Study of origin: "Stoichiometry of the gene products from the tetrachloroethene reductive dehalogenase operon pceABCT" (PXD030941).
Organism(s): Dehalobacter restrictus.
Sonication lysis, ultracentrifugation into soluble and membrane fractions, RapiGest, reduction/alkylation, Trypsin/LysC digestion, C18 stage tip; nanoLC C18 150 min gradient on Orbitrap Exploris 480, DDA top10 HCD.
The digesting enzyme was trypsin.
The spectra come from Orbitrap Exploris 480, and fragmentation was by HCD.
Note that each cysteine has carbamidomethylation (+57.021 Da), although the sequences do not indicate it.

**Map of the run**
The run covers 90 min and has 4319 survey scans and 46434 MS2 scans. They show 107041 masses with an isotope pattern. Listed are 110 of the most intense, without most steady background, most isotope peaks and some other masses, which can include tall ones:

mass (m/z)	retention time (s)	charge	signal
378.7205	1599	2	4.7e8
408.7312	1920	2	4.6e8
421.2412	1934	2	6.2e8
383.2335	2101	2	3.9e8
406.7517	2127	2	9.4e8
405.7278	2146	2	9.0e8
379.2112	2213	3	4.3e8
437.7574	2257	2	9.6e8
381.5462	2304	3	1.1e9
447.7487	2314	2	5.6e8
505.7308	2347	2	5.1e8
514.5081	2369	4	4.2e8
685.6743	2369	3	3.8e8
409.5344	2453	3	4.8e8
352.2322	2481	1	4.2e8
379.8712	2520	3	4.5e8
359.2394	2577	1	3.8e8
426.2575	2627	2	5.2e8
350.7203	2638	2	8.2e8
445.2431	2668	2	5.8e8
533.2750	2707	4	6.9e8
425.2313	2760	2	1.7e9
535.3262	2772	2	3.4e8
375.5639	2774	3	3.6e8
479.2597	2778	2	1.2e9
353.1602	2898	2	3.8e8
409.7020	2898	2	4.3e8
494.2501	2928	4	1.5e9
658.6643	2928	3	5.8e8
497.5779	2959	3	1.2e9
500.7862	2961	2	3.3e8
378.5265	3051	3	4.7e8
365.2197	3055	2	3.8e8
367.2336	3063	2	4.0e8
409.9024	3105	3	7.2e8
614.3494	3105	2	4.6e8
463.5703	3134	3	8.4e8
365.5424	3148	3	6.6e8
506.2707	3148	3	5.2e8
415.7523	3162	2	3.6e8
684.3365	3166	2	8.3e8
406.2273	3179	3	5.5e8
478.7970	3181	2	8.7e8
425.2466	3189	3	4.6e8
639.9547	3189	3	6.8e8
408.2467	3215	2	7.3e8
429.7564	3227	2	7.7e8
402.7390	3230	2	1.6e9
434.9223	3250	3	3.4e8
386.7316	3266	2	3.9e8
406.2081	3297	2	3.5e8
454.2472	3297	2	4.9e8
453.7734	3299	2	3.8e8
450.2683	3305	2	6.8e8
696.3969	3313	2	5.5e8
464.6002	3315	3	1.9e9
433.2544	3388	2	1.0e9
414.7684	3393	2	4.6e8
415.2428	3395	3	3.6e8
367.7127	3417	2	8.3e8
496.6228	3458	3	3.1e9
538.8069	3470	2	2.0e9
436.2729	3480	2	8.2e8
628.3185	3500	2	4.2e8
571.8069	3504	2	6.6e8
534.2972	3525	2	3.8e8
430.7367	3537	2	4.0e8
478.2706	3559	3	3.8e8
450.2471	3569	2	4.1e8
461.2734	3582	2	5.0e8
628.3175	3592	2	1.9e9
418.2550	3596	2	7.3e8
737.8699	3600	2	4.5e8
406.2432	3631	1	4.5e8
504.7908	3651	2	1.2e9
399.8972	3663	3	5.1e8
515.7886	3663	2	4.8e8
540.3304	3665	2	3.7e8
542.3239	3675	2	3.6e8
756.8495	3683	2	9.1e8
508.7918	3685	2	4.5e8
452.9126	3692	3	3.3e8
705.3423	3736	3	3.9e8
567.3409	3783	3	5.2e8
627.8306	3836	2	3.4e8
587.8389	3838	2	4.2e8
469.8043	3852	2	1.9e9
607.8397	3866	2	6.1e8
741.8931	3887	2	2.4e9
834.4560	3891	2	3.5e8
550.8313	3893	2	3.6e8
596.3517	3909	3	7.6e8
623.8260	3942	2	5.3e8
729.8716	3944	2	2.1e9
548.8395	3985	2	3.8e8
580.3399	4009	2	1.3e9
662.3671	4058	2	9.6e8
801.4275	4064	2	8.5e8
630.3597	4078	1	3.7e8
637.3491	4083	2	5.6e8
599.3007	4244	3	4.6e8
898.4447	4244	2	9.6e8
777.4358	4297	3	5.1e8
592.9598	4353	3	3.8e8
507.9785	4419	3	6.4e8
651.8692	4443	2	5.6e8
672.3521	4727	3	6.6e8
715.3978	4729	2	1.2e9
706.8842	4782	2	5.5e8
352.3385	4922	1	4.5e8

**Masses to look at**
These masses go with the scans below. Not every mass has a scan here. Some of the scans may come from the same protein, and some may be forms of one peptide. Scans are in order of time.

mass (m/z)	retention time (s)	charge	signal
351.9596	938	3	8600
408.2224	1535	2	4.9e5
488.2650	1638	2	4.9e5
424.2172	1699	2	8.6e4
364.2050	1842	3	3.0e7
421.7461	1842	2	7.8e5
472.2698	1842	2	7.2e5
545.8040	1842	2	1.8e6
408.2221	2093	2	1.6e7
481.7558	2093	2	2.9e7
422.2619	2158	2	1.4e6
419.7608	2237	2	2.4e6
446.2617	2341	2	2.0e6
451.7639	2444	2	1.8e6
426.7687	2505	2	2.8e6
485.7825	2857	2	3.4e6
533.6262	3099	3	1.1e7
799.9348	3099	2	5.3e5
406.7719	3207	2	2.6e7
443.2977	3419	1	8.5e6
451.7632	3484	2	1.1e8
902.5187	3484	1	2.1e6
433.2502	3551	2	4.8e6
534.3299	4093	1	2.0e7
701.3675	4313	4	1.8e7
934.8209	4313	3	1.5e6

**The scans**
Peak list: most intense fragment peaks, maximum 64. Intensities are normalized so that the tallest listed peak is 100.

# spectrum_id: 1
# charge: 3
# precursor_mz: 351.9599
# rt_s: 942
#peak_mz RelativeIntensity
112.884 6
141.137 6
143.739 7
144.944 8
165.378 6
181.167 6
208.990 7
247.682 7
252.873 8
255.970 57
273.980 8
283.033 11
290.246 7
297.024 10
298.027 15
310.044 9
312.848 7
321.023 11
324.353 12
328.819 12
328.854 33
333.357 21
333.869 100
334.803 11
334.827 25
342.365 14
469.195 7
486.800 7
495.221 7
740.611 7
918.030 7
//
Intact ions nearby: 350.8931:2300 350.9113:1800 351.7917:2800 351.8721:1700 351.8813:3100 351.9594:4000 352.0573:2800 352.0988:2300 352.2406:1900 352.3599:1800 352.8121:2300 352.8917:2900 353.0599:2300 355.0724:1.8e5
Peak assignments: no ion series assigned
Plausible peptides: unidentified

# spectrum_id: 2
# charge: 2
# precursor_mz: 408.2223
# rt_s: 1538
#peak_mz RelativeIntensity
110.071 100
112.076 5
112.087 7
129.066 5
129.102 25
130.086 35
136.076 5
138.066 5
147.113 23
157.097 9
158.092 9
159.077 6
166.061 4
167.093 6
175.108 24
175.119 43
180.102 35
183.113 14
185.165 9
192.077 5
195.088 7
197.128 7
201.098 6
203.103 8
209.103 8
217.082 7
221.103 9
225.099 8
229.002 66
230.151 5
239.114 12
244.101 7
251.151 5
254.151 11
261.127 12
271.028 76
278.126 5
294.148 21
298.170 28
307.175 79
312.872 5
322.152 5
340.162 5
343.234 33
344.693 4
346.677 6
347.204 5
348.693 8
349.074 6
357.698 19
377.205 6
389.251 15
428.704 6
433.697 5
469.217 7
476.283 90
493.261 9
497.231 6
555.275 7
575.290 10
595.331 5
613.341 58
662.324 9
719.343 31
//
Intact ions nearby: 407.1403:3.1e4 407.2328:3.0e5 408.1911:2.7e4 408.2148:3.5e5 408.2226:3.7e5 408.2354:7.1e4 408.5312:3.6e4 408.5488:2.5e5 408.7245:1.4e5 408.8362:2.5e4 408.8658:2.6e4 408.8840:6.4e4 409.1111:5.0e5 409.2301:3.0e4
Peak assignments: 110.071 (immonium H); 112.087 (immonium R-NH3); 158.092 (y(1)-NH3); 175.108 (a(2)); 175.119 (y(1)); 203.103 (b(2)); 221.103 (internal TH-H2O); 225.099 (internal HS); 239.114 (internal TH); 298.170 (y(5)-H2O^2); 307.175 (y(5)^2); 322.152 (b(3)-H2O); 340.162 (b(3)); 348.693 (y(6)-H2O^2); 357.698 (y(6)^2); 389.251 (y(3)); 476.283 (y(4)); 595.331 (y(5)-H2O); 613.341 (y(5))
Plausible peptides:
1. TTHSTIR (prob. 98%)
Source protein: Leucine--tRNA ligase (leuS, A0A857DHK9)

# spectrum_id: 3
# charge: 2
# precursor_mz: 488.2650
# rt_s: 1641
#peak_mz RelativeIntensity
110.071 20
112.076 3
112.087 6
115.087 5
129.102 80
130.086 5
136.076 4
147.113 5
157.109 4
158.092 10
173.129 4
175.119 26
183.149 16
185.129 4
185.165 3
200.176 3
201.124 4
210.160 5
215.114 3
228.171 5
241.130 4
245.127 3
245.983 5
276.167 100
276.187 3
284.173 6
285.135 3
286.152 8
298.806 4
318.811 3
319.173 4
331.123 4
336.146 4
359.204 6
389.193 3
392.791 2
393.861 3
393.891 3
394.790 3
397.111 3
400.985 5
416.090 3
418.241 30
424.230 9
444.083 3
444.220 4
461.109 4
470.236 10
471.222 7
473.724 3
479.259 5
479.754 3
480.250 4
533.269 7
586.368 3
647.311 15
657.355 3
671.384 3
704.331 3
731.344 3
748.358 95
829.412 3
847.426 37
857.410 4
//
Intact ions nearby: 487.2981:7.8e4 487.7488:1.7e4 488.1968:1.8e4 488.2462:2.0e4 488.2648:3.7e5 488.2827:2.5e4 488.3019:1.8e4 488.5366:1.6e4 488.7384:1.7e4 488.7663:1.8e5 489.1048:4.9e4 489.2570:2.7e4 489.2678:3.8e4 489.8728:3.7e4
Peak assignments: 112.087 (immonium R-NH3); 157.109 (y(1)-H2O); 158.092 (y(1)-NH3); 175.119 (y(1)); 200.176 (a(2)); 210.160 (b(2)-H2O); 228.171 (b(2)); 245.127 (y(2)-NH3); 319.173 (y(3)); 331.123 (internal TND); 418.241 (y(4)); 479.259 (p-H2O^2); 479.754 (p-NH3^2); 533.269 (y(5)); 647.311 (y(6)); 657.355 (b(6)); 748.358 (y(7)); 829.412 (y(8)-H2O); 847.426 (y(8))
Plausible peptides:
1. KVTNDVGSR (prob. 99%)
Source protein: Leucine--tRNA ligase (leuS, A0A857DHK9)

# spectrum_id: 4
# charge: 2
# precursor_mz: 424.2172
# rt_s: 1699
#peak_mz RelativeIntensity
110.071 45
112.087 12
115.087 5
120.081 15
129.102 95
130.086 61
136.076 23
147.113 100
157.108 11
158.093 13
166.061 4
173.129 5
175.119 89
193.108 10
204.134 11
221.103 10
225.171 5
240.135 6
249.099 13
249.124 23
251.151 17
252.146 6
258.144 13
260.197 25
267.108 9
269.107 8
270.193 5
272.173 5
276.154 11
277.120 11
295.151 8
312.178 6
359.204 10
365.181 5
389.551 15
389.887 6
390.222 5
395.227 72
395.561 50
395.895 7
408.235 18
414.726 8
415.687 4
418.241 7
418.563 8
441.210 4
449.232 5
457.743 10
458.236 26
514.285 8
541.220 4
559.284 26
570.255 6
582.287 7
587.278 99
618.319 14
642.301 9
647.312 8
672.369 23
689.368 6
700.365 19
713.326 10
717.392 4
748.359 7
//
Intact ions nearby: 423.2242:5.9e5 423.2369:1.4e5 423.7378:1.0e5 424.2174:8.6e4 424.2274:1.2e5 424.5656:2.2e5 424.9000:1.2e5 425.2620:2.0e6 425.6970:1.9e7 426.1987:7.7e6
Against scan 3, the neutral mass is about 128.10 Da lighter. Recurring here: scan 3's y(1), y(4), y(6) and y(7).
Peak assignments: 112.087 (immonium R-NH3); 157.108 (y(1)-H2O); 158.093 (y(1)-NH3); 173.129 (a(2)); 175.119 (y(1)); 418.241 (y(4)); 647.312 (y(6)); 748.359 (y(7))
Plausible peptides:
1. VTNDVGSR (prob. 70%)
2. anything else (prob. 30%)
Source protein: Leucine--tRNA ligase (leuS, A0A857DHK9), if the peptide is right

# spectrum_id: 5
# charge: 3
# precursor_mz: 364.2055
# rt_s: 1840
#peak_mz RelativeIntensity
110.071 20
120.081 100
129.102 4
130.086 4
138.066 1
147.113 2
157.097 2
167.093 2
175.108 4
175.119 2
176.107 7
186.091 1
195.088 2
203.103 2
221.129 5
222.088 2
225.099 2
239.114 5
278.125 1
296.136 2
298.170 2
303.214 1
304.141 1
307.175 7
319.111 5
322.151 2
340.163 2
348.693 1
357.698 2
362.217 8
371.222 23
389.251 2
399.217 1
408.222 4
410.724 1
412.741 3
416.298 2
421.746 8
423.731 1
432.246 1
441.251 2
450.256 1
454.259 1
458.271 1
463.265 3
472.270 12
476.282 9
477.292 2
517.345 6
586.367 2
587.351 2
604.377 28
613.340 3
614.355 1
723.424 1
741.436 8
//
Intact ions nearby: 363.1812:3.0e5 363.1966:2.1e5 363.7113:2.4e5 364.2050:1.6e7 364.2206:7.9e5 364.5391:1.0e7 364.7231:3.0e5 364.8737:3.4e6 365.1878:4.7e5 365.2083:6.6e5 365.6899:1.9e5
Peak assignments: 110.071 (immonium H); 120.081 (immonium F); 129.102 (y(1)-H2O); 130.086 (y(1)-NH3); 147.113 (y(1)); 175.108 (internal TT-CO); 203.103 (internal TT); 221.129 (a(2)); 225.099 (internal HS); 239.114 (internal TH); 303.214 (y(2)); 322.151 (internal TTH-H2O); 340.163 (internal TTH); 362.217 (y(6)-H2O^2); 371.222 (y(6)^2); 412.741 (y(7)-H2O^2); 416.298 (y(3)); 421.746 (y(7)^2); 458.271 (internal STIR); 463.265 (y(8)-H2O^2); 472.270 (y(8)^2); 517.345 (y(4)); 586.367 (y(5)-H2O); 587.351 (y(5)-NH3); 604.377 (y(5)); 723.424 (y(6)-H2O); 741.436 (y(6))
Plausible peptides:
1. FTTHSTIRK (prob. 99%)
Source protein: Leucine--tRNA ligase (leuS, A0A857DHK9)

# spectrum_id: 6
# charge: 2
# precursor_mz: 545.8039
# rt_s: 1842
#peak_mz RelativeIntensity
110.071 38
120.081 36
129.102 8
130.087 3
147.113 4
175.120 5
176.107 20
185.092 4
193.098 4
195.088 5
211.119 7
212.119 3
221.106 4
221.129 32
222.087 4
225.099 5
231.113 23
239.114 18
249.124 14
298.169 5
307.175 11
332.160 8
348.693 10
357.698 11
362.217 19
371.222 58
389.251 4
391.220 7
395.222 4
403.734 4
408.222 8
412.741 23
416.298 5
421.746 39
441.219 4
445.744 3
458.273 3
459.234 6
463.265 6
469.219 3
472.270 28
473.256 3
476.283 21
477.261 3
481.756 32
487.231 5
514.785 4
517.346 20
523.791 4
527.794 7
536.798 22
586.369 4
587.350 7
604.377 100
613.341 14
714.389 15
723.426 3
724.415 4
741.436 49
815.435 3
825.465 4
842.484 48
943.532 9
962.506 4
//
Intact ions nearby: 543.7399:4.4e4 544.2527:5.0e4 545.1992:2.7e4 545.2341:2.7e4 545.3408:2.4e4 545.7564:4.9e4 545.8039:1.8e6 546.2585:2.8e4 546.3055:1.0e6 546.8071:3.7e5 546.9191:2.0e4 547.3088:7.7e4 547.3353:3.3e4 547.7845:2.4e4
Same neutral mass as scan 5, in a different charge state and at about the same time. Recurring here: scan 5's y(1), y(3), y(4), y(5), y(6), y(6)^2, y(7)^2 and y(8)^2.
Peak assignments: 110.071 (immonium H); 120.081 (immonium F); 129.102 (y(1)-H2O); 130.087 (y(1)-NH3); 147.113 (y(1)); 211.119 (internal TH-CO); 221.129 (a(2)); 225.099 (internal HS); 231.113 (b(2)-H2O); 239.114 (internal TH); 249.124 (b(2)); 332.160 (b(3)-H2O); 362.217 (y(6)-H2O^2); 371.222 (y(6)^2); 412.741 (y(7)-H2O^2); 416.298 (y(3)); 421.746 (y(7)^2); 458.273 (internal STIR); 459.234 (a(4)); 463.265 (y(8)-H2O^2); 469.219 (b(4)-H2O); 472.270 (y(8)^2); 487.231 (b(4)); 517.346 (y(4)); 536.798 (p-H2O^2); 586.369 (y(5)-H2O); 587.350 (y(5)-NH3); 604.377 (y(5)); 723.426 (y(6)-H2O); 724.415 (y(6)-NH3); 741.436 (y(6)); 825.465 (y(7)-NH3); 842.484 (y(7)); 943.532 (y(8))
Plausible peptides:
1. FTTHSTIRK (prob. 99%)
Source protein: Leucine--tRNA ligase (leuS, A0A857DHK9)

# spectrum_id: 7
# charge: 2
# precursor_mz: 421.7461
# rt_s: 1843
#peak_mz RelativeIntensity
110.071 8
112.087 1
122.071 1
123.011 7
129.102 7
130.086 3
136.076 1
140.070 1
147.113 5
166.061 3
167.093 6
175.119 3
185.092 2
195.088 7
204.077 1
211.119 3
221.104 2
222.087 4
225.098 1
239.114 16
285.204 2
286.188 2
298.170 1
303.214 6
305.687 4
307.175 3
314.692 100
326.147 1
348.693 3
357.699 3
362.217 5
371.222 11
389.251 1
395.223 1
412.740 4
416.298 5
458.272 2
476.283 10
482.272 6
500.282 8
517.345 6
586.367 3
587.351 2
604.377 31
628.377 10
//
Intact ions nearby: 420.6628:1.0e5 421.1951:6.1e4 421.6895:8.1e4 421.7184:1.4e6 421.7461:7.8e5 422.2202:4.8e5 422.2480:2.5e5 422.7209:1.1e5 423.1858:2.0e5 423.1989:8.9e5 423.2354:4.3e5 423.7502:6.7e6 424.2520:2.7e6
Compared with scan 6, the neutral mass is about 248.12 Da lighter. The two peak together, so the shorter may have broken off the longer in the ion source. Recurring here: that scan's y(1), y(3), y(4), y(5) and y(6)^2. Moved by the same mass: that scan's b(4) to 239.114 (b(2) here).
Peak assignments: 110.071 (immonium H); 112.087 (immonium R-NH3); 129.102 (y(1)-H2O); 130.086 (y(1)-NH3); 147.113 (y(1)); 211.119 (a(2)); 221.104 (b(2)-H2O); 239.114 (b(2)); 285.204 (y(2)-H2O); 286.188 (y(2)-NH3); 303.214 (y(2)); 326.147 (b(3)); 348.693 (b(6)^2); 362.217 (y(6)-H2O^2); 371.222 (y(6)^2); 412.740 (p-H2O^2); 416.298 (y(3)); 458.272 (internal STIR); 517.345 (y(4)); 586.367 (y(5)-H2O); 587.351 (y(5)-NH3); 604.377 (y(5))
Plausible peptides:
1. THSTIRK (prob. 99%)
Source protein: Leucine--tRNA ligase (leuS, A0A857DHK9)

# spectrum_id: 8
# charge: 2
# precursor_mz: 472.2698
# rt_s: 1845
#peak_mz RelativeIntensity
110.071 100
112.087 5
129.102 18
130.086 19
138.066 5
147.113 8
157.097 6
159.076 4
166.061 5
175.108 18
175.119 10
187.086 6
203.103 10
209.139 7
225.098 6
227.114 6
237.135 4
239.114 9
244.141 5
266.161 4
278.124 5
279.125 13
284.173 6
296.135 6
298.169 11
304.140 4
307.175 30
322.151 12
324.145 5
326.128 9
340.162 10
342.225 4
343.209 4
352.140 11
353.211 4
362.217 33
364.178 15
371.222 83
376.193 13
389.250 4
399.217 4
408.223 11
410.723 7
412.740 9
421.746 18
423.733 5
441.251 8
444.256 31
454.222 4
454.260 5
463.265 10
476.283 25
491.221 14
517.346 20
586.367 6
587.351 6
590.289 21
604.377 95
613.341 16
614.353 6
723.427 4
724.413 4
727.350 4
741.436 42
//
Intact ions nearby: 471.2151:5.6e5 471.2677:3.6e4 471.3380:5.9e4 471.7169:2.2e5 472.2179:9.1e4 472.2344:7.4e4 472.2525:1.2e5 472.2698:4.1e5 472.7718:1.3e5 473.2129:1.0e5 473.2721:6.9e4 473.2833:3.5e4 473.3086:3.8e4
Relative to scan 7, this peptide measures about 101.05 Da heavier. The two peak together, so the shorter may have broken off the longer in the ion source. Shared peaks include scan 7's y(1), y(4), y(5) and y(6)^2. Shifted by that mass, divided by the ion's charge: that scan's b(2) to 340.162 (b(3) here), b(6)^2 to 399.217 (b(7)^2 here).
Peak assignments: 110.071 (immonium H); 112.087 (immonium R-NH3); 129.102 (y(1)-H2O); 130.086 (y(1)-NH3); 147.113 (y(1)); 175.108 (a(2)); 203.103 (b(2)); 225.098 (internal HS); 239.114 (internal TH); 322.151 (b(3)-H2O); 340.162 (b(3)); 362.217 (y(6)-H2O^2); 371.222 (y(6)^2); 399.217 (b(7)^2); 412.740 (y(7)-H2O^2); 421.746 (y(7)^2); 463.265 (p-H2O^2); 517.346 (y(4)); 586.367 (y(5)-H2O); 587.351 (y(5)-NH3); 604.377 (y(5)); 723.427 (y(6)-H2O); 724.413 (y(6)-NH3); 741.436 (y(6))
Plausible peptides:
1. TTHSTIRK (prob. 99%)
Source protein: Leucine--tRNA ligase (leuS, A0A857DHK9)

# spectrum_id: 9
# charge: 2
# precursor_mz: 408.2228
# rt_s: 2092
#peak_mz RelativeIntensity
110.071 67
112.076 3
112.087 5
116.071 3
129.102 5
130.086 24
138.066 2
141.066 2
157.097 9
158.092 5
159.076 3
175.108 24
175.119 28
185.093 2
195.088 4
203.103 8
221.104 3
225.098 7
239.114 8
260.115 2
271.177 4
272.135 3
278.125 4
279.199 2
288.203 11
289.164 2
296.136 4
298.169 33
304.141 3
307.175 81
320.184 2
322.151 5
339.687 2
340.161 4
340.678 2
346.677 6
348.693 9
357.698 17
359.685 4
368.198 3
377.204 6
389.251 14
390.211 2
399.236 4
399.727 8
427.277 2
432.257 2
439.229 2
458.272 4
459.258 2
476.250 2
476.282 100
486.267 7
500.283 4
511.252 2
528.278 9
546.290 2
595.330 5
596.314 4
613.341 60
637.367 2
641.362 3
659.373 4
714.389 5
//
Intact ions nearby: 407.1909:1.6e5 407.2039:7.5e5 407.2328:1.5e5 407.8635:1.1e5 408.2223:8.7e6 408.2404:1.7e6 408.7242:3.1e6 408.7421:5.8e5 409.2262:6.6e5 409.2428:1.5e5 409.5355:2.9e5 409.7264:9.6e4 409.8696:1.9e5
The same precursor as scan 2, but 9 min later. Recurring here: that scan's b(2), b(3), y(1), y(3), y(4), y(5), y(5)^2 and y(6)^2.
Peak assignments: 110.071 (immonium H); 112.087 (immonium R-NH3); 158.092 (y(1)-NH3); 175.108 (a(2)); 175.119 (y(1)); 185.093 (b(2)-H2O); 203.103 (b(2)); 221.104 (internal TH-H2O); 225.098 (internal HS); 239.114 (internal TH); 271.177 (y(2)-NH3); 288.203 (y(2)); 298.169 (y(5)-H2O^2); 307.175 (y(5)^2); 322.151 (b(3)-H2O); 340.161 (b(3)); 348.693 (y(6)-H2O^2); 357.698 (y(6)^2); 389.251 (y(3)); 439.229 (internal HSTI); 458.272 (y(4)-H2O); 459.258 (y(4)-NH3); 476.282 (y(4)); 595.330 (y(5)-H2O); 596.314 (y(5)-NH3); 613.341 (y(5)); 714.389 (y(6))
Plausible peptides:
1. TTHSTIR (prob. 99%)
Source protein: Leucine--tRNA ligase (leuS, A0A857DHK9)

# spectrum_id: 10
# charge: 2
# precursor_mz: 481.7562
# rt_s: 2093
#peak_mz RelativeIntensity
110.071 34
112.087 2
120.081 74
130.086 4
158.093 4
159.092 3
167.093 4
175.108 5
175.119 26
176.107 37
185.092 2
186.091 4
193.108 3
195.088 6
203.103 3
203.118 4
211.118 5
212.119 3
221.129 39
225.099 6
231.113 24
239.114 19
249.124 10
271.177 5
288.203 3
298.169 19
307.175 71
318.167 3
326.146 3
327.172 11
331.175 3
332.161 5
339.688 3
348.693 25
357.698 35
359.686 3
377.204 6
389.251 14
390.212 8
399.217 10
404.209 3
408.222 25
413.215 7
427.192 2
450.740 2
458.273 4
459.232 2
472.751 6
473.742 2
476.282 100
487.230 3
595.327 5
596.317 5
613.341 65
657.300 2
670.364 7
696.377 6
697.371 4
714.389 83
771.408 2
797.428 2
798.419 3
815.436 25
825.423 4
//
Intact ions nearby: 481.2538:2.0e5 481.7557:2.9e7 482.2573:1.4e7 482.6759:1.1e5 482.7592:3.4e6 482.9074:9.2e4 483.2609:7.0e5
Compared with scan 6, the neutral mass is about 128.10 Da lighter. Recurring here: scan 6's b(2) and b(4). Moved by the same mass, divided by the ion's charge: that scan's y(3) to 288.203 (y(2) here), y(4) to 389.251 (y(3) here), y(5) to 476.282 (y(4) here), y(6) to 613.341 (y(5) here), y(6)^2 to 307.175 (y(5)^2 here).
Peak assignments: 110.071 (immonium H); 112.087 (immonium R-NH3); 120.081 (immonium F); 158.093 (y(1)-NH3); 175.108 (internal TT-CO); 175.119 (y(1)); 185.092 (internal TT-H2O); 203.103 (internal TT); 211.118 (internal TH-CO); 221.129 (a(2)); 225.099 (internal HS); 231.113 (b(2)-H2O); 239.114 (internal TH); 249.124 (b(2)); 271.177 (y(2)-NH3); 288.203 (y(2)); 298.169 (y(5)-H2O^2); 307.175 (y(5)^2); 326.146 (internal THS); 332.161 (b(3)-H2O); 348.693 (y(6)-H2O^2); 357.698 (y(6)^2); 389.251 (y(3)); 399.217 (y(7)-H2O^2); 408.222 (y(7)^2); 427.192 (internal TTHS); 458.273 (y(4)-H2O); 459.232 (a(4)); 472.751 (p-H2O^2); 476.282 (y(4)); 487.230 (b(4)); 595.327 (y(5)-H2O); 596.317 (y(5)-NH3); 613.341 (y(5)); 657.300 (b(6)-H2O); 696.377 (y(6)-H2O); 714.389 (y(6)); 797.428 (y(7)-H2O); 815.436 (y(7))
Plausible peptides:
1. FTTHSTIR (prob. 99%)
Source protein: Leucine--tRNA ligase (leuS, A0A857DHK9)

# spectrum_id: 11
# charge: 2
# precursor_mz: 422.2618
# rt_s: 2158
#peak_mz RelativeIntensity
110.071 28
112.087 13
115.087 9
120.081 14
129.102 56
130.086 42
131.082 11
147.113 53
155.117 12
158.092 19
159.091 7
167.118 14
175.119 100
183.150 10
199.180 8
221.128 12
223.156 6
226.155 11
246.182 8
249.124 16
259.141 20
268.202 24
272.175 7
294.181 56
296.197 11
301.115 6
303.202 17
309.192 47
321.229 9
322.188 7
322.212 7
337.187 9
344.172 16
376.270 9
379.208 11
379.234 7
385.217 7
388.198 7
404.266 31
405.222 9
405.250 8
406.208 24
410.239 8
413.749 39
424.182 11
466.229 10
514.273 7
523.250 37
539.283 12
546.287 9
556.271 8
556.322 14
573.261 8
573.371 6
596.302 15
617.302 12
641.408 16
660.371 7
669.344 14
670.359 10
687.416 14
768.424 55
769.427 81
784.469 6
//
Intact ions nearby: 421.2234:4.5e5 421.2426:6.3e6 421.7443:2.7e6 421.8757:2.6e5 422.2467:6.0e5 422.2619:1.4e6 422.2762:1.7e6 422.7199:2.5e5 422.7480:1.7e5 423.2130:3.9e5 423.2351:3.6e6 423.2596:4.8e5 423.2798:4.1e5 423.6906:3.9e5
Peak assignments: 112.087 (immonium R-NH3); 158.092 (y(1)-NH3); 175.119 (y(1)); 413.749 (p-NH3^2); 539.283 (b(5)-NH3); 556.322 (b(5)); 573.371 (y(5)); 687.416 (y(6))
Plausible peptides:
1. RNLATIR (prob. 95%)
Source protein: ATP-binding cassette domain-containing protein (GQ588_10265, A0A857DI15)

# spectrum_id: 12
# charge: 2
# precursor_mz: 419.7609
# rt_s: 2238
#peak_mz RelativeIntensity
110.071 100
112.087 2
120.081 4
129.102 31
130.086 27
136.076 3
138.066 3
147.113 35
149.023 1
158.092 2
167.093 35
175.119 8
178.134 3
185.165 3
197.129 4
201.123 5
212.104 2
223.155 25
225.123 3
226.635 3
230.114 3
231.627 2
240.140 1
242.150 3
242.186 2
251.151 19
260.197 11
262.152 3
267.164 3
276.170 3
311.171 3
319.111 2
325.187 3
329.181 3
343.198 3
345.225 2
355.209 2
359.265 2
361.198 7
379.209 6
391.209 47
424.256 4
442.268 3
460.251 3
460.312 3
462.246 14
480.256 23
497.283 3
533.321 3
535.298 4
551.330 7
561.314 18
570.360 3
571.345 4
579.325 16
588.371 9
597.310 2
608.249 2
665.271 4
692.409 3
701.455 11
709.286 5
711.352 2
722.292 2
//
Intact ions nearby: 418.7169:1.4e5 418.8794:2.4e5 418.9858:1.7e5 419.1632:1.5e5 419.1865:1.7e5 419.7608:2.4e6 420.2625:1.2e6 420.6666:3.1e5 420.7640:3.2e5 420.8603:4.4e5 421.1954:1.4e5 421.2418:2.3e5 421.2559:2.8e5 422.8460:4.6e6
Peak assignments: 110.071 (immonium H); 129.102 (y(1)-H2O); 130.086 (y(1)-NH3); 147.113 (y(1)); 201.123 (internal TV); 212.104 (internal QT-H2O); 223.155 (a(2)); 230.114 (internal QT); 231.627 (b(4)-H2O^2); 242.150 (internal IQ); 242.186 (y(2)-H2O); 251.151 (b(2)); 260.197 (y(2)); 311.171 (internal QTV-H2O); 325.187 (internal IQT-H2O); 329.181 (internal QTV); 343.198 (internal IQT); 359.265 (y(3)); 361.198 (b(3)-H2O); 379.209 (b(3)); 442.268 (internal IQTV); 460.312 (y(4)); 462.246 (b(4)-H2O); 480.256 (b(4)); 551.330 (a(5)); 561.314 (b(5)-H2O); 570.360 (y(5)-H2O); 571.345 (y(5)-NH3); 579.325 (b(5)); 588.371 (y(5)); 692.409 (b(6)); 701.455 (y(6))
Plausible peptides:
1. HIQTVIK (prob. 99%)
Source protein: Six-cysteine peptide SCIFF (scfA, A0A857DPA0)

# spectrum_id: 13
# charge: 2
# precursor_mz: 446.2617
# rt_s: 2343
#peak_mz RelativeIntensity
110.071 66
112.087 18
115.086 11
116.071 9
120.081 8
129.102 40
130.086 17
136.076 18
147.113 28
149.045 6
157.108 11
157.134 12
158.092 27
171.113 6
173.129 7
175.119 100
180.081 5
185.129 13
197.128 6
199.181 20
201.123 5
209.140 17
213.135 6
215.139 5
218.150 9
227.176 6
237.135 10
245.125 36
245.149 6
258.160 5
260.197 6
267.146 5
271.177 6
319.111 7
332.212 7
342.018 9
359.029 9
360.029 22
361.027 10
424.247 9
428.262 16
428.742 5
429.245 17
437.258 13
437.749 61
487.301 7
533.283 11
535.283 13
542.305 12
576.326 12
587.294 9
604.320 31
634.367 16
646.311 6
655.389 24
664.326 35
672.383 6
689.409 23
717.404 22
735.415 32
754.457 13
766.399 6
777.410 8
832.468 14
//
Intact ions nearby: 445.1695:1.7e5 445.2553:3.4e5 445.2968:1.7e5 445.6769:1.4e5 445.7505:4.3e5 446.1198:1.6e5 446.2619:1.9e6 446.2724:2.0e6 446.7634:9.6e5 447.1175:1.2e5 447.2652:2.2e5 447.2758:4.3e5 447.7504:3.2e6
Peak assignments: 112.087 (immonium R-NH3); 120.081 (immonium F); 157.108 (y(1)-H2O); 158.092 (y(1)-NH3); 175.119 (y(1)); 258.160 (b(2)); 267.146 (b(4)^2); 271.177 (y(2)-NH3); 437.258 (p-H2O^2); 437.749 (p-NH3^2); 487.301 (y(4)); 533.283 (b(4)); 576.326 (a(5)); 587.294 (b(5)-NH3); 604.320 (b(5)); 634.367 (y(5)); 689.409 (a(6)); 717.404 (b(6)); 735.415 (y(6))
Plausible peptides:
1. RTFQALR (prob. 99%)

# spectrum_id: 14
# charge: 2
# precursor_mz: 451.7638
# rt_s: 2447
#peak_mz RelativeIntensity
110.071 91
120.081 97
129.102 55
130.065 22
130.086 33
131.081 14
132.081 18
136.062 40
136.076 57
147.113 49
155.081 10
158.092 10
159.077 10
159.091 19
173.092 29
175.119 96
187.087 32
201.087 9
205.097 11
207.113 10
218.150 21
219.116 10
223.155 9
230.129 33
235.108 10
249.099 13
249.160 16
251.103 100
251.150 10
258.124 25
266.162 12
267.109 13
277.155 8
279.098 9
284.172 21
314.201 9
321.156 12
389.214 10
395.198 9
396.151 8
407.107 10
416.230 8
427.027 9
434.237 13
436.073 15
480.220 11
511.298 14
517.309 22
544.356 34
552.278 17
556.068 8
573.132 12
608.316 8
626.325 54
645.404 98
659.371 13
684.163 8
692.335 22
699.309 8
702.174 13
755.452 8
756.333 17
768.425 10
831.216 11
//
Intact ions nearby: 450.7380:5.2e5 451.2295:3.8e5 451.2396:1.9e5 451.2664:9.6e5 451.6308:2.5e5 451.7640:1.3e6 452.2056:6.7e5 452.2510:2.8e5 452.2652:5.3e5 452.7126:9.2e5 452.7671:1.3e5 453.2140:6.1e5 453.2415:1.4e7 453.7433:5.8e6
Peak assignments: no ion series assigned
Plausible peptides: no reliable match

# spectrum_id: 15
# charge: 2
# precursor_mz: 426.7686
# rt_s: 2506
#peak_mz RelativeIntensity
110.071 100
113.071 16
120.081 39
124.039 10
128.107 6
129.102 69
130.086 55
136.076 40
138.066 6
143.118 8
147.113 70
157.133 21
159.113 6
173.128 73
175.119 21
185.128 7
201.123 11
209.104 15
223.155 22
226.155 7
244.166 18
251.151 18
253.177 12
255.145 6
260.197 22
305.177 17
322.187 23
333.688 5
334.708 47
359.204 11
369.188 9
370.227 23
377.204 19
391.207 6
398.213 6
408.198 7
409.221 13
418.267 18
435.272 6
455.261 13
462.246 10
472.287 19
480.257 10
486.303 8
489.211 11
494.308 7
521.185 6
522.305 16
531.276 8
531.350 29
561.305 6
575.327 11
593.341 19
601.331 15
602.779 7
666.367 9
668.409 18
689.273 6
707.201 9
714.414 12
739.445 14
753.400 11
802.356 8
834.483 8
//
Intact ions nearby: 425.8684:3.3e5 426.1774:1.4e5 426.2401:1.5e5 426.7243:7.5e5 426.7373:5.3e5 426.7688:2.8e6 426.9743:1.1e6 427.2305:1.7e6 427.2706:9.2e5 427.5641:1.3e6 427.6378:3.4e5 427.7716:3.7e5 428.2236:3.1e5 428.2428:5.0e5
Peak assignments: 110.071 (immonium H); 129.102 (y(1)-H2O); 130.086 (y(1)-NH3); 147.113 (y(1)); 209.104 (b(2)); 260.197 (y(2)); 322.187 (b(3)); 462.246 (b(5)-H2O); 480.257 (b(5)); 531.350 (y(5)); 575.327 (b(6)-H2O); 593.341 (b(6))
Plausible peptides:
1. HALTGLIK (prob. 80%)
2. anything else (prob. 20%)
Source protein: Recombinase family protein (GQ588_02530, A0A857DEC0), if the peptide is right

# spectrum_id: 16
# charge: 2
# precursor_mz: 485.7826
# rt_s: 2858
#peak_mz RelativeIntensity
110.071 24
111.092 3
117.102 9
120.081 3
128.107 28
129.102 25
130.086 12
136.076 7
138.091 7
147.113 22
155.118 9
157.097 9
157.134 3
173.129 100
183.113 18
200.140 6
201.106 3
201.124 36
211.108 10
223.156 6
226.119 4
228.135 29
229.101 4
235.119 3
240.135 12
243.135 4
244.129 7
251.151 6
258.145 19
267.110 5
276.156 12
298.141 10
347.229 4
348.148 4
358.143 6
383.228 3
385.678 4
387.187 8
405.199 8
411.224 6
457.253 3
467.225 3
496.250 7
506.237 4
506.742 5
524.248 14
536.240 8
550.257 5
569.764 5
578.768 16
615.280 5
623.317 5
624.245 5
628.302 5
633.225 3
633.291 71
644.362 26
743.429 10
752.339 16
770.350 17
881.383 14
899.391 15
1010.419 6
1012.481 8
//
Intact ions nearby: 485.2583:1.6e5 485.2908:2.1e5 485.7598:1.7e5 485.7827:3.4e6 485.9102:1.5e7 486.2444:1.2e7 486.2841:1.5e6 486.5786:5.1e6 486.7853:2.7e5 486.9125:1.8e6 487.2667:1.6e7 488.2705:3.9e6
Peak assignments: 129.102 (y(1)-H2O); 130.086 (y(1)-NH3); 147.113 (y(1)); 200.140 (a(2)); 211.108 (b(2)-NH3); 228.135 (b(2)); 347.229 (y(3)); 644.362 (y(6)); 743.429 (y(7))
Plausible peptides:
1. VQVPAEISK (prob. 98%)
Source protein: Leucine--tRNA ligase (leuS, A0A857DHK9)
Another precursor seems to contribute: VTVGSIEHPMEEK/3 at m/z 485.91, with 201.124 (b(2)); 276.156 (y(2)); 405.199 (y(3)); 536.240 (y(4)); 633.291 (y(5)); 770.350 (y(6)); 899.391 (y(7)); 1012.481 (y(8))

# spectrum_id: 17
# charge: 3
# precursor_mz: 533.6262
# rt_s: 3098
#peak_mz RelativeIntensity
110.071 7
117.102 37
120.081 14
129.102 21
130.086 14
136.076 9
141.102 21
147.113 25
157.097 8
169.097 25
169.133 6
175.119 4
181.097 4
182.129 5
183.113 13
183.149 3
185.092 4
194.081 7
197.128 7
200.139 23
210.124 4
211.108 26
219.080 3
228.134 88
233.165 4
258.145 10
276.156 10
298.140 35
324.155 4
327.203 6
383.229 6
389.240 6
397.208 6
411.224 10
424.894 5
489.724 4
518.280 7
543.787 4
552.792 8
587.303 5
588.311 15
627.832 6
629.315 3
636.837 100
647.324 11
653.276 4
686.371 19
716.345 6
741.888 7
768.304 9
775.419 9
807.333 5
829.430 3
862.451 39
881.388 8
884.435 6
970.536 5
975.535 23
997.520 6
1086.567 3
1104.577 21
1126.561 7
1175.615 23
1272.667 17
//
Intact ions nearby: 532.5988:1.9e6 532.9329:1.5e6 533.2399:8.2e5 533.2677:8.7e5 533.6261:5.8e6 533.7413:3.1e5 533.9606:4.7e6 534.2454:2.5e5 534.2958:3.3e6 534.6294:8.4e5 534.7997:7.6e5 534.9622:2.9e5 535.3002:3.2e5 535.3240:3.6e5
Relative to scan 16, the neutral mass is about 628.31 Da heavier. Shared peaks include scan 16's b(2) and y(1). Moved by the same mass: scan 16's y(3) to 975.535 (y(8) here), y(6) to 1272.667 (y(11) here).
Peak assignments: 129.102 (y(1)-H2O); 130.086 (y(1)-NH3); 141.102 (internal PA-CO); 147.113 (y(1)); 169.097 (internal PA); 169.133 (internal VP-CO); 197.128 (internal VP); 200.139 (a(2)); 210.124 (b(2)-H2O); 211.108 (b(2)-NH3); 228.134 (b(2)); 258.145 (y(2)-H2O); 276.156 (y(2)); 298.140 (internal PAE); 327.203 (b(3)); 389.240 (y(3)); 397.208 (internal VPAE); 411.224 (internal PAEI); 424.894 (y(11)^3); 518.280 (y(4)); 543.787 (y(9)-H2O^2); 552.792 (y(9)^2); 588.311 (y(10)^2); 627.832 (y(11)-H2O^2); 629.315 (y(5)-H2O); 636.837 (y(11)^2); 647.324 (y(5)); 686.371 (y(12)^2); 741.888 (y(13)-NH3^2); 775.419 (y(6)); 862.451 (y(7)); 975.535 (y(8)); 1086.567 (y(9)-H2O); 1104.577 (y(9)); 1175.615 (y(10)); 1272.667 (y(11))
Plausible peptides:
1. VQVPAEISKEELEK (prob. 99%)
Source protein: Leucine--tRNA ligase (leuS, A0A857DHK9)

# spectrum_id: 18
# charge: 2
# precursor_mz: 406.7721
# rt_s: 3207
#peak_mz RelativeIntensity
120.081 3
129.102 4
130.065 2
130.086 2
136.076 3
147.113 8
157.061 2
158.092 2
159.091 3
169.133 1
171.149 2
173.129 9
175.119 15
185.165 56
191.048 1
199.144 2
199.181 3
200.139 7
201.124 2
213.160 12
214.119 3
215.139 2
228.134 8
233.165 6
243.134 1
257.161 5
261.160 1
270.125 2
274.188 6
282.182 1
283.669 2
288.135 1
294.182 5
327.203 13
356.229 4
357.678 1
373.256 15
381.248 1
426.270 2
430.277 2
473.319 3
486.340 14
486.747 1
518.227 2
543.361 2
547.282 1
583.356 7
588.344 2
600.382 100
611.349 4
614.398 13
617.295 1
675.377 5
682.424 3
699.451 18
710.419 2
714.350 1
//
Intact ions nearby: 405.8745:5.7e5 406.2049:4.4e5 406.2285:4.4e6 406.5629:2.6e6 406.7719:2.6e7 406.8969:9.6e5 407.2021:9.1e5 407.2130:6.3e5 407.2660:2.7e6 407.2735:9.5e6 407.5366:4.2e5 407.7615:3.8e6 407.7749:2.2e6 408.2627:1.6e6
Peak assignments: 158.092 (y(1)-NH3); 171.149 (internal VV-CO); 175.119 (y(1)); 185.165 (a(2)); 199.144 (internal VV); 200.139 (internal NI-CO); 213.160 (b(2)); 214.119 (internal VN); 228.134 (internal NI); 257.161 (y(2)-NH3); 274.188 (y(2)); 327.203 (b(3)); 356.229 (y(3)-NH3); 373.256 (y(3)); 426.270 (internal VNIV); 486.340 (y(4)); 583.356 (y(5)-NH3); 600.382 (y(5)); 682.424 (y(6)-NH3); 699.451 (y(6))
Plausible peptides:
1. LVNIVVR (prob. 99%)
Source protein: Leucine--tRNA ligase (leuS, A0A857DHK9)

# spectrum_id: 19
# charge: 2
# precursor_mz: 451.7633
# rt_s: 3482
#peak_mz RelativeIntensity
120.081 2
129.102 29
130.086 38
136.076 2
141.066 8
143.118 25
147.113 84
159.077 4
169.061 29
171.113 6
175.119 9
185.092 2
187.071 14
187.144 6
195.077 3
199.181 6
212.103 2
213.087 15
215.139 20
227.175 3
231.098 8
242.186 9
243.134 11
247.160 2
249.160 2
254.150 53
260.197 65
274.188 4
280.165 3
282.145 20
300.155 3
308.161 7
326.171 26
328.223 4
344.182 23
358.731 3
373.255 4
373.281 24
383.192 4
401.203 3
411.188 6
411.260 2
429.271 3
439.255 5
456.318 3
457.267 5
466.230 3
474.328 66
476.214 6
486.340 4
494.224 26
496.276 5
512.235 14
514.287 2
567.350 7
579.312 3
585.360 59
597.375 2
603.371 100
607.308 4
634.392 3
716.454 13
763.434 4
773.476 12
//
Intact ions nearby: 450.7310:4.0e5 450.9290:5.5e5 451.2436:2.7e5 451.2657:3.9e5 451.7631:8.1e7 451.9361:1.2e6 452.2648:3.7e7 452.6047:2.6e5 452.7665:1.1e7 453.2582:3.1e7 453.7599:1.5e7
Peak assignments: 129.102 (y(1)-H2O); 130.086 (y(1)-NH3); 143.118 (internal GI-CO); 147.113 (y(1)); 159.077 (a(2)); 169.061 (b(2)-H2O); 171.113 (internal GI); 187.071 (b(2)); 187.144 (internal TL-CO); 199.181 (internal LL-CO); 213.087 (internal ET-H2O); 215.139 (internal TL); 227.175 (internal LL); 231.098 (internal ET); 242.186 (y(2)-H2O); 243.134 (internal IE); 260.197 (y(2)); 282.145 (b(3)-H2O); 300.155 (b(3)); 326.171 (internal IET-H2O); 328.223 (internal TLL); 344.182 (internal IET); 358.731 (y(6)^2); 373.281 (y(3)); 401.203 (internal GIET); 411.188 (b(4)-H2O); 456.318 (y(4)-H2O); 457.267 (internal IETL); 474.328 (y(4)); 512.235 (b(5)-H2O); 585.360 (y(5)-H2O); 603.371 (y(5)); 716.454 (y(6)); 773.476 (y(7))
Plausible peptides:
1. EGIETLLK (prob. 99%)
Source protein: Leucine--tRNA ligase (leuS, A0A857DHK9)

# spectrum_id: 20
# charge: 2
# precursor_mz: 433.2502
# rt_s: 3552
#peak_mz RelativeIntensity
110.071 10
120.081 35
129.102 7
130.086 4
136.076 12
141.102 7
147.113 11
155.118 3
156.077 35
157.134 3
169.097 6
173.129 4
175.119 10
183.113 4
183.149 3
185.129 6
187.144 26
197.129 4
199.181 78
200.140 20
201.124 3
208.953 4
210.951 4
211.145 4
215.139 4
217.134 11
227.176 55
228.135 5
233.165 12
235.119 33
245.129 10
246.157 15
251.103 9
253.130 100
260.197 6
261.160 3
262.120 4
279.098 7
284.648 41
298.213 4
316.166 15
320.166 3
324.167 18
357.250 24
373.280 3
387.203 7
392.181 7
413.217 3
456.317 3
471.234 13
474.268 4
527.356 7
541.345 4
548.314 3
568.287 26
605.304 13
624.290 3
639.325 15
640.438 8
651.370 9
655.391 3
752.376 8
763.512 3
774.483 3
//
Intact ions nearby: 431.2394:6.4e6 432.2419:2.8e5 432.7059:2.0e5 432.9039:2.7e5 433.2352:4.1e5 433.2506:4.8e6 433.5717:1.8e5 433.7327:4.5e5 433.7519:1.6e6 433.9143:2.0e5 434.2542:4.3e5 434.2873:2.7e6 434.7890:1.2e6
Peak assignments: 110.071 (immonium H); 120.081 (immonium F); 141.102 (internal AP-CO); 156.077 (y(1)); 157.134 (internal LA-CO); 169.097 (internal AP); 185.129 (internal LA); 199.181 (a(2)); 217.134 (internal PF-CO); 227.176 (b(2)); 235.119 (y(2)-H2O); 245.129 (internal PF); 253.130 (y(2)); 284.648 (y(5)^2); 298.213 (b(3)); 316.166 (internal APF); 320.166 (y(6)^2); 324.167 (y(3)); 387.203 (internal APFA); 413.217 (internal PFAP); 471.234 (y(4)); 568.287 (y(5)); 639.325 (y(6))
Plausible peptides:
1. ILAPFAPH (prob. 70%)
2. LLAPFAPH (prob. 30%)
The sequence fits with Ile and with Leu.
Source protein: Leucine--tRNA ligase (leuS, A0A857DHK9)

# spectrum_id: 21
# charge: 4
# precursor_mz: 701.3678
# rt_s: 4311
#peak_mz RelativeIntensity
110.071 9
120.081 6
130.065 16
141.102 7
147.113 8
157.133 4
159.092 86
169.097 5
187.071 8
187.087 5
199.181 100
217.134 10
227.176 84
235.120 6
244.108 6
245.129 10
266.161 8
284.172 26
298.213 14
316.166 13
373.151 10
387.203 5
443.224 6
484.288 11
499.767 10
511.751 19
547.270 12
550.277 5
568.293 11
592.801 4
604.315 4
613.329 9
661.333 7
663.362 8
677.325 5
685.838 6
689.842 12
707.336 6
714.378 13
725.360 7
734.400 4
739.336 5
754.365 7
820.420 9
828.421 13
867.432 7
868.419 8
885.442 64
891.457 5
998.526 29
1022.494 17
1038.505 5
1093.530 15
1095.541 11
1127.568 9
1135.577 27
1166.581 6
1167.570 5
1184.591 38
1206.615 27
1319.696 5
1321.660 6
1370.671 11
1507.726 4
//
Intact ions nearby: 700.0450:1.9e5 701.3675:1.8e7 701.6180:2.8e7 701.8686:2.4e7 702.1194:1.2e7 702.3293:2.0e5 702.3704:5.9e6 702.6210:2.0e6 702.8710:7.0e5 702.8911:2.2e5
Peak assignments: 110.071 (immonium H); 120.081 (immonium F); 141.102 (internal AP-CO); 147.113 (y(1)); 159.092 (immonium W); 169.097 (internal AP); 187.071 (internal GE); 199.181 (a(2)); 217.134 (internal PF-CO); 227.176 (b(2)); 235.120 (internal PH); 244.108 (internal WG); 245.129 (internal PF); 266.161 (y(2)-H2O); 284.172 (y(2)); 298.213 (b(3)); 316.166 (internal APF); 373.151 (internal WGE); 387.203 (internal APFA); 443.224 (y(8)^2); 484.288 (y(4)); 499.767 (y(9)^2); 550.277 (internal PFAPH); 592.801 (y(11)^2); 613.329 (y(5)); 663.362 (internal PFAPHI); 677.325 (y(12)-NH3^2); 685.838 (y(12)^2); 707.336 (internal PHITEE); 714.378 (y(6)); 828.421 (y(7)); 867.432 (y(8)-H2O); 868.419 (y(8)-NH3); 885.442 (y(8)); 998.526 (y(9)); 1038.505 (y(18)-NH3^2); 1095.541 (y(19)^2); 1127.568 (y(10)); 1166.581 (y(11)-H2O); 1167.570 (y(11)-NH3); 1184.591 (y(11)); 1319.696 (b(12)); 1370.671 (y(12))
Plausible peptides:
1. ILAPFAPHITEELWGELGNTESIHK (prob. 99%)
Source protein: Leucine--tRNA ligase (leuS, A0A857DHK9)

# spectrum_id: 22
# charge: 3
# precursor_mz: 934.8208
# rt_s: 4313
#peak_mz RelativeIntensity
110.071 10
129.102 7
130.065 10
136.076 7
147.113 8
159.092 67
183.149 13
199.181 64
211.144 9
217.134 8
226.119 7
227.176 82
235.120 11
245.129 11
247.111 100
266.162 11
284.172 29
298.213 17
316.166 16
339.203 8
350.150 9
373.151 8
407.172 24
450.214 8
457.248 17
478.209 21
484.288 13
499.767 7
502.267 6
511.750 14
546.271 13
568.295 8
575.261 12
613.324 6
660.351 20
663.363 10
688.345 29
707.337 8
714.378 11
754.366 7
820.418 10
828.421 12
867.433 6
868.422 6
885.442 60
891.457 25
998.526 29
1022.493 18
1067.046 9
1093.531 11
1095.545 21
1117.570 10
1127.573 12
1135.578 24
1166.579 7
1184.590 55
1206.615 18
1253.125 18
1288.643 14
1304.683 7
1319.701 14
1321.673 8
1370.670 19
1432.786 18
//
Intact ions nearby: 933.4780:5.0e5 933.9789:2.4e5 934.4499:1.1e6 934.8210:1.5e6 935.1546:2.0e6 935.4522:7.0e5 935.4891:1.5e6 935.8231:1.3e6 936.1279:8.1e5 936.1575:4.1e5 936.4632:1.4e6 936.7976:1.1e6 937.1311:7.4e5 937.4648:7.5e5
Same neutral mass as scan 21, at another charge and at about the same time. Shared peaks include scan 21's y(6), y(7), y(8), y(9), y(9)^2, y(10), y(11) and y(12).
Peak assignments: 110.071 (immonium H); 129.102 (y(1)-H2O); 147.113 (y(1)); 159.092 (immonium W); 199.181 (a(2)); 217.134 (internal PF-CO); 227.176 (b(2)); 235.120 (internal PH); 245.129 (internal PF); 266.162 (y(2)-H2O); 284.172 (y(2)); 298.213 (b(3)); 316.166 (internal APF); 373.151 (internal WGE); 484.288 (y(4)); 499.767 (y(9)^2); 613.324 (y(5)); 660.351 (b(12)^2); 663.363 (internal PFAPHI); 707.337 (internal PHITEE); 714.378 (y(6)); 828.421 (y(7)); 867.433 (y(8)-H2O); 868.422 (y(8)-NH3); 885.442 (y(8)); 998.526 (y(9)); 1127.573 (y(10)); 1166.579 (y(11)-H2O); 1184.590 (y(11)); 1253.125 (y(22)^2); 1288.643 (y(23)^2); 1319.701 (b(12)); 1370.670 (y(12)); 1432.786 (b(13))
Plausible peptides:
1. ILAPFAPHITEELWGELGNTESIHK (prob. 99%)
Source protein: Leucine--tRNA ligase (leuS, A0A857DHK9)

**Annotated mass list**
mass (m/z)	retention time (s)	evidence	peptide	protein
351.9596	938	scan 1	not assigned	-
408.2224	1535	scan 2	TTHSTIR	leuS
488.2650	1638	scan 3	KVTNDVGSR	leuS
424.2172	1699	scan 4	VTNDVGSR (uncertain)	leuS, if the peptide is right
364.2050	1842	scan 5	FTTHSTIRK	leuS
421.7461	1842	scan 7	THSTIRK	leuS
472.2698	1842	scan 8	TTHSTIRK	leuS
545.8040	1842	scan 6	FTTHSTIRK	leuS
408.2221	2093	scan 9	TTHSTIR	leuS
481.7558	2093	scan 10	FTTHSTIR	leuS
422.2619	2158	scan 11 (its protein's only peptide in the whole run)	RNLATIR	ATP-binding cassette domain-containing protein (A0A857DI15) (rests on one peptide)
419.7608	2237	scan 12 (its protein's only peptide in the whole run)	HIQTVIK	scfA (rests on one peptide)
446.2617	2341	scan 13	RTFQALR	-
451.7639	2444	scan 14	not assigned	-
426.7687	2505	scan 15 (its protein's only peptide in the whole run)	HALTGLIK (uncertain)	Recombinase family protein (A0A857DEC0), if the peptide is right (rests on one peptide)
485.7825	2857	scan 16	VQVPAEISK	leuS
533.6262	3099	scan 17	VQVPAEISKEELEK	leuS
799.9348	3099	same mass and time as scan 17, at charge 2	VQVPAEISKEELEK	leuS
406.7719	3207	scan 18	LVNIVVR	leuS
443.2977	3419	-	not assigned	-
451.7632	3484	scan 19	EGIETLLK	leuS
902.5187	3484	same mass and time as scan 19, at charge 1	EGIETLLK	leuS
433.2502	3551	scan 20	ILAPFAPH (I or L uncertain)	leuS
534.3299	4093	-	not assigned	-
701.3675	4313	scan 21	ILAPFAPHITEELWGELGNTESIHK	leuS
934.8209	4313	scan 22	ILAPFAPHITEELWGELGNTESIHK	leuS

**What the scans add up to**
- Scans 2, 3, 5, 6, 7, 8, 9, 10, 16, 17, 18, 19, 20, 21 and 22: 12 peptides of Leucine--tRNA ligase (leuS, A0A857DHK9). These scans cover residues 673-689, 722-754, 784-797 and 824-830 of its 830 residues. Scan 4 may belong here too.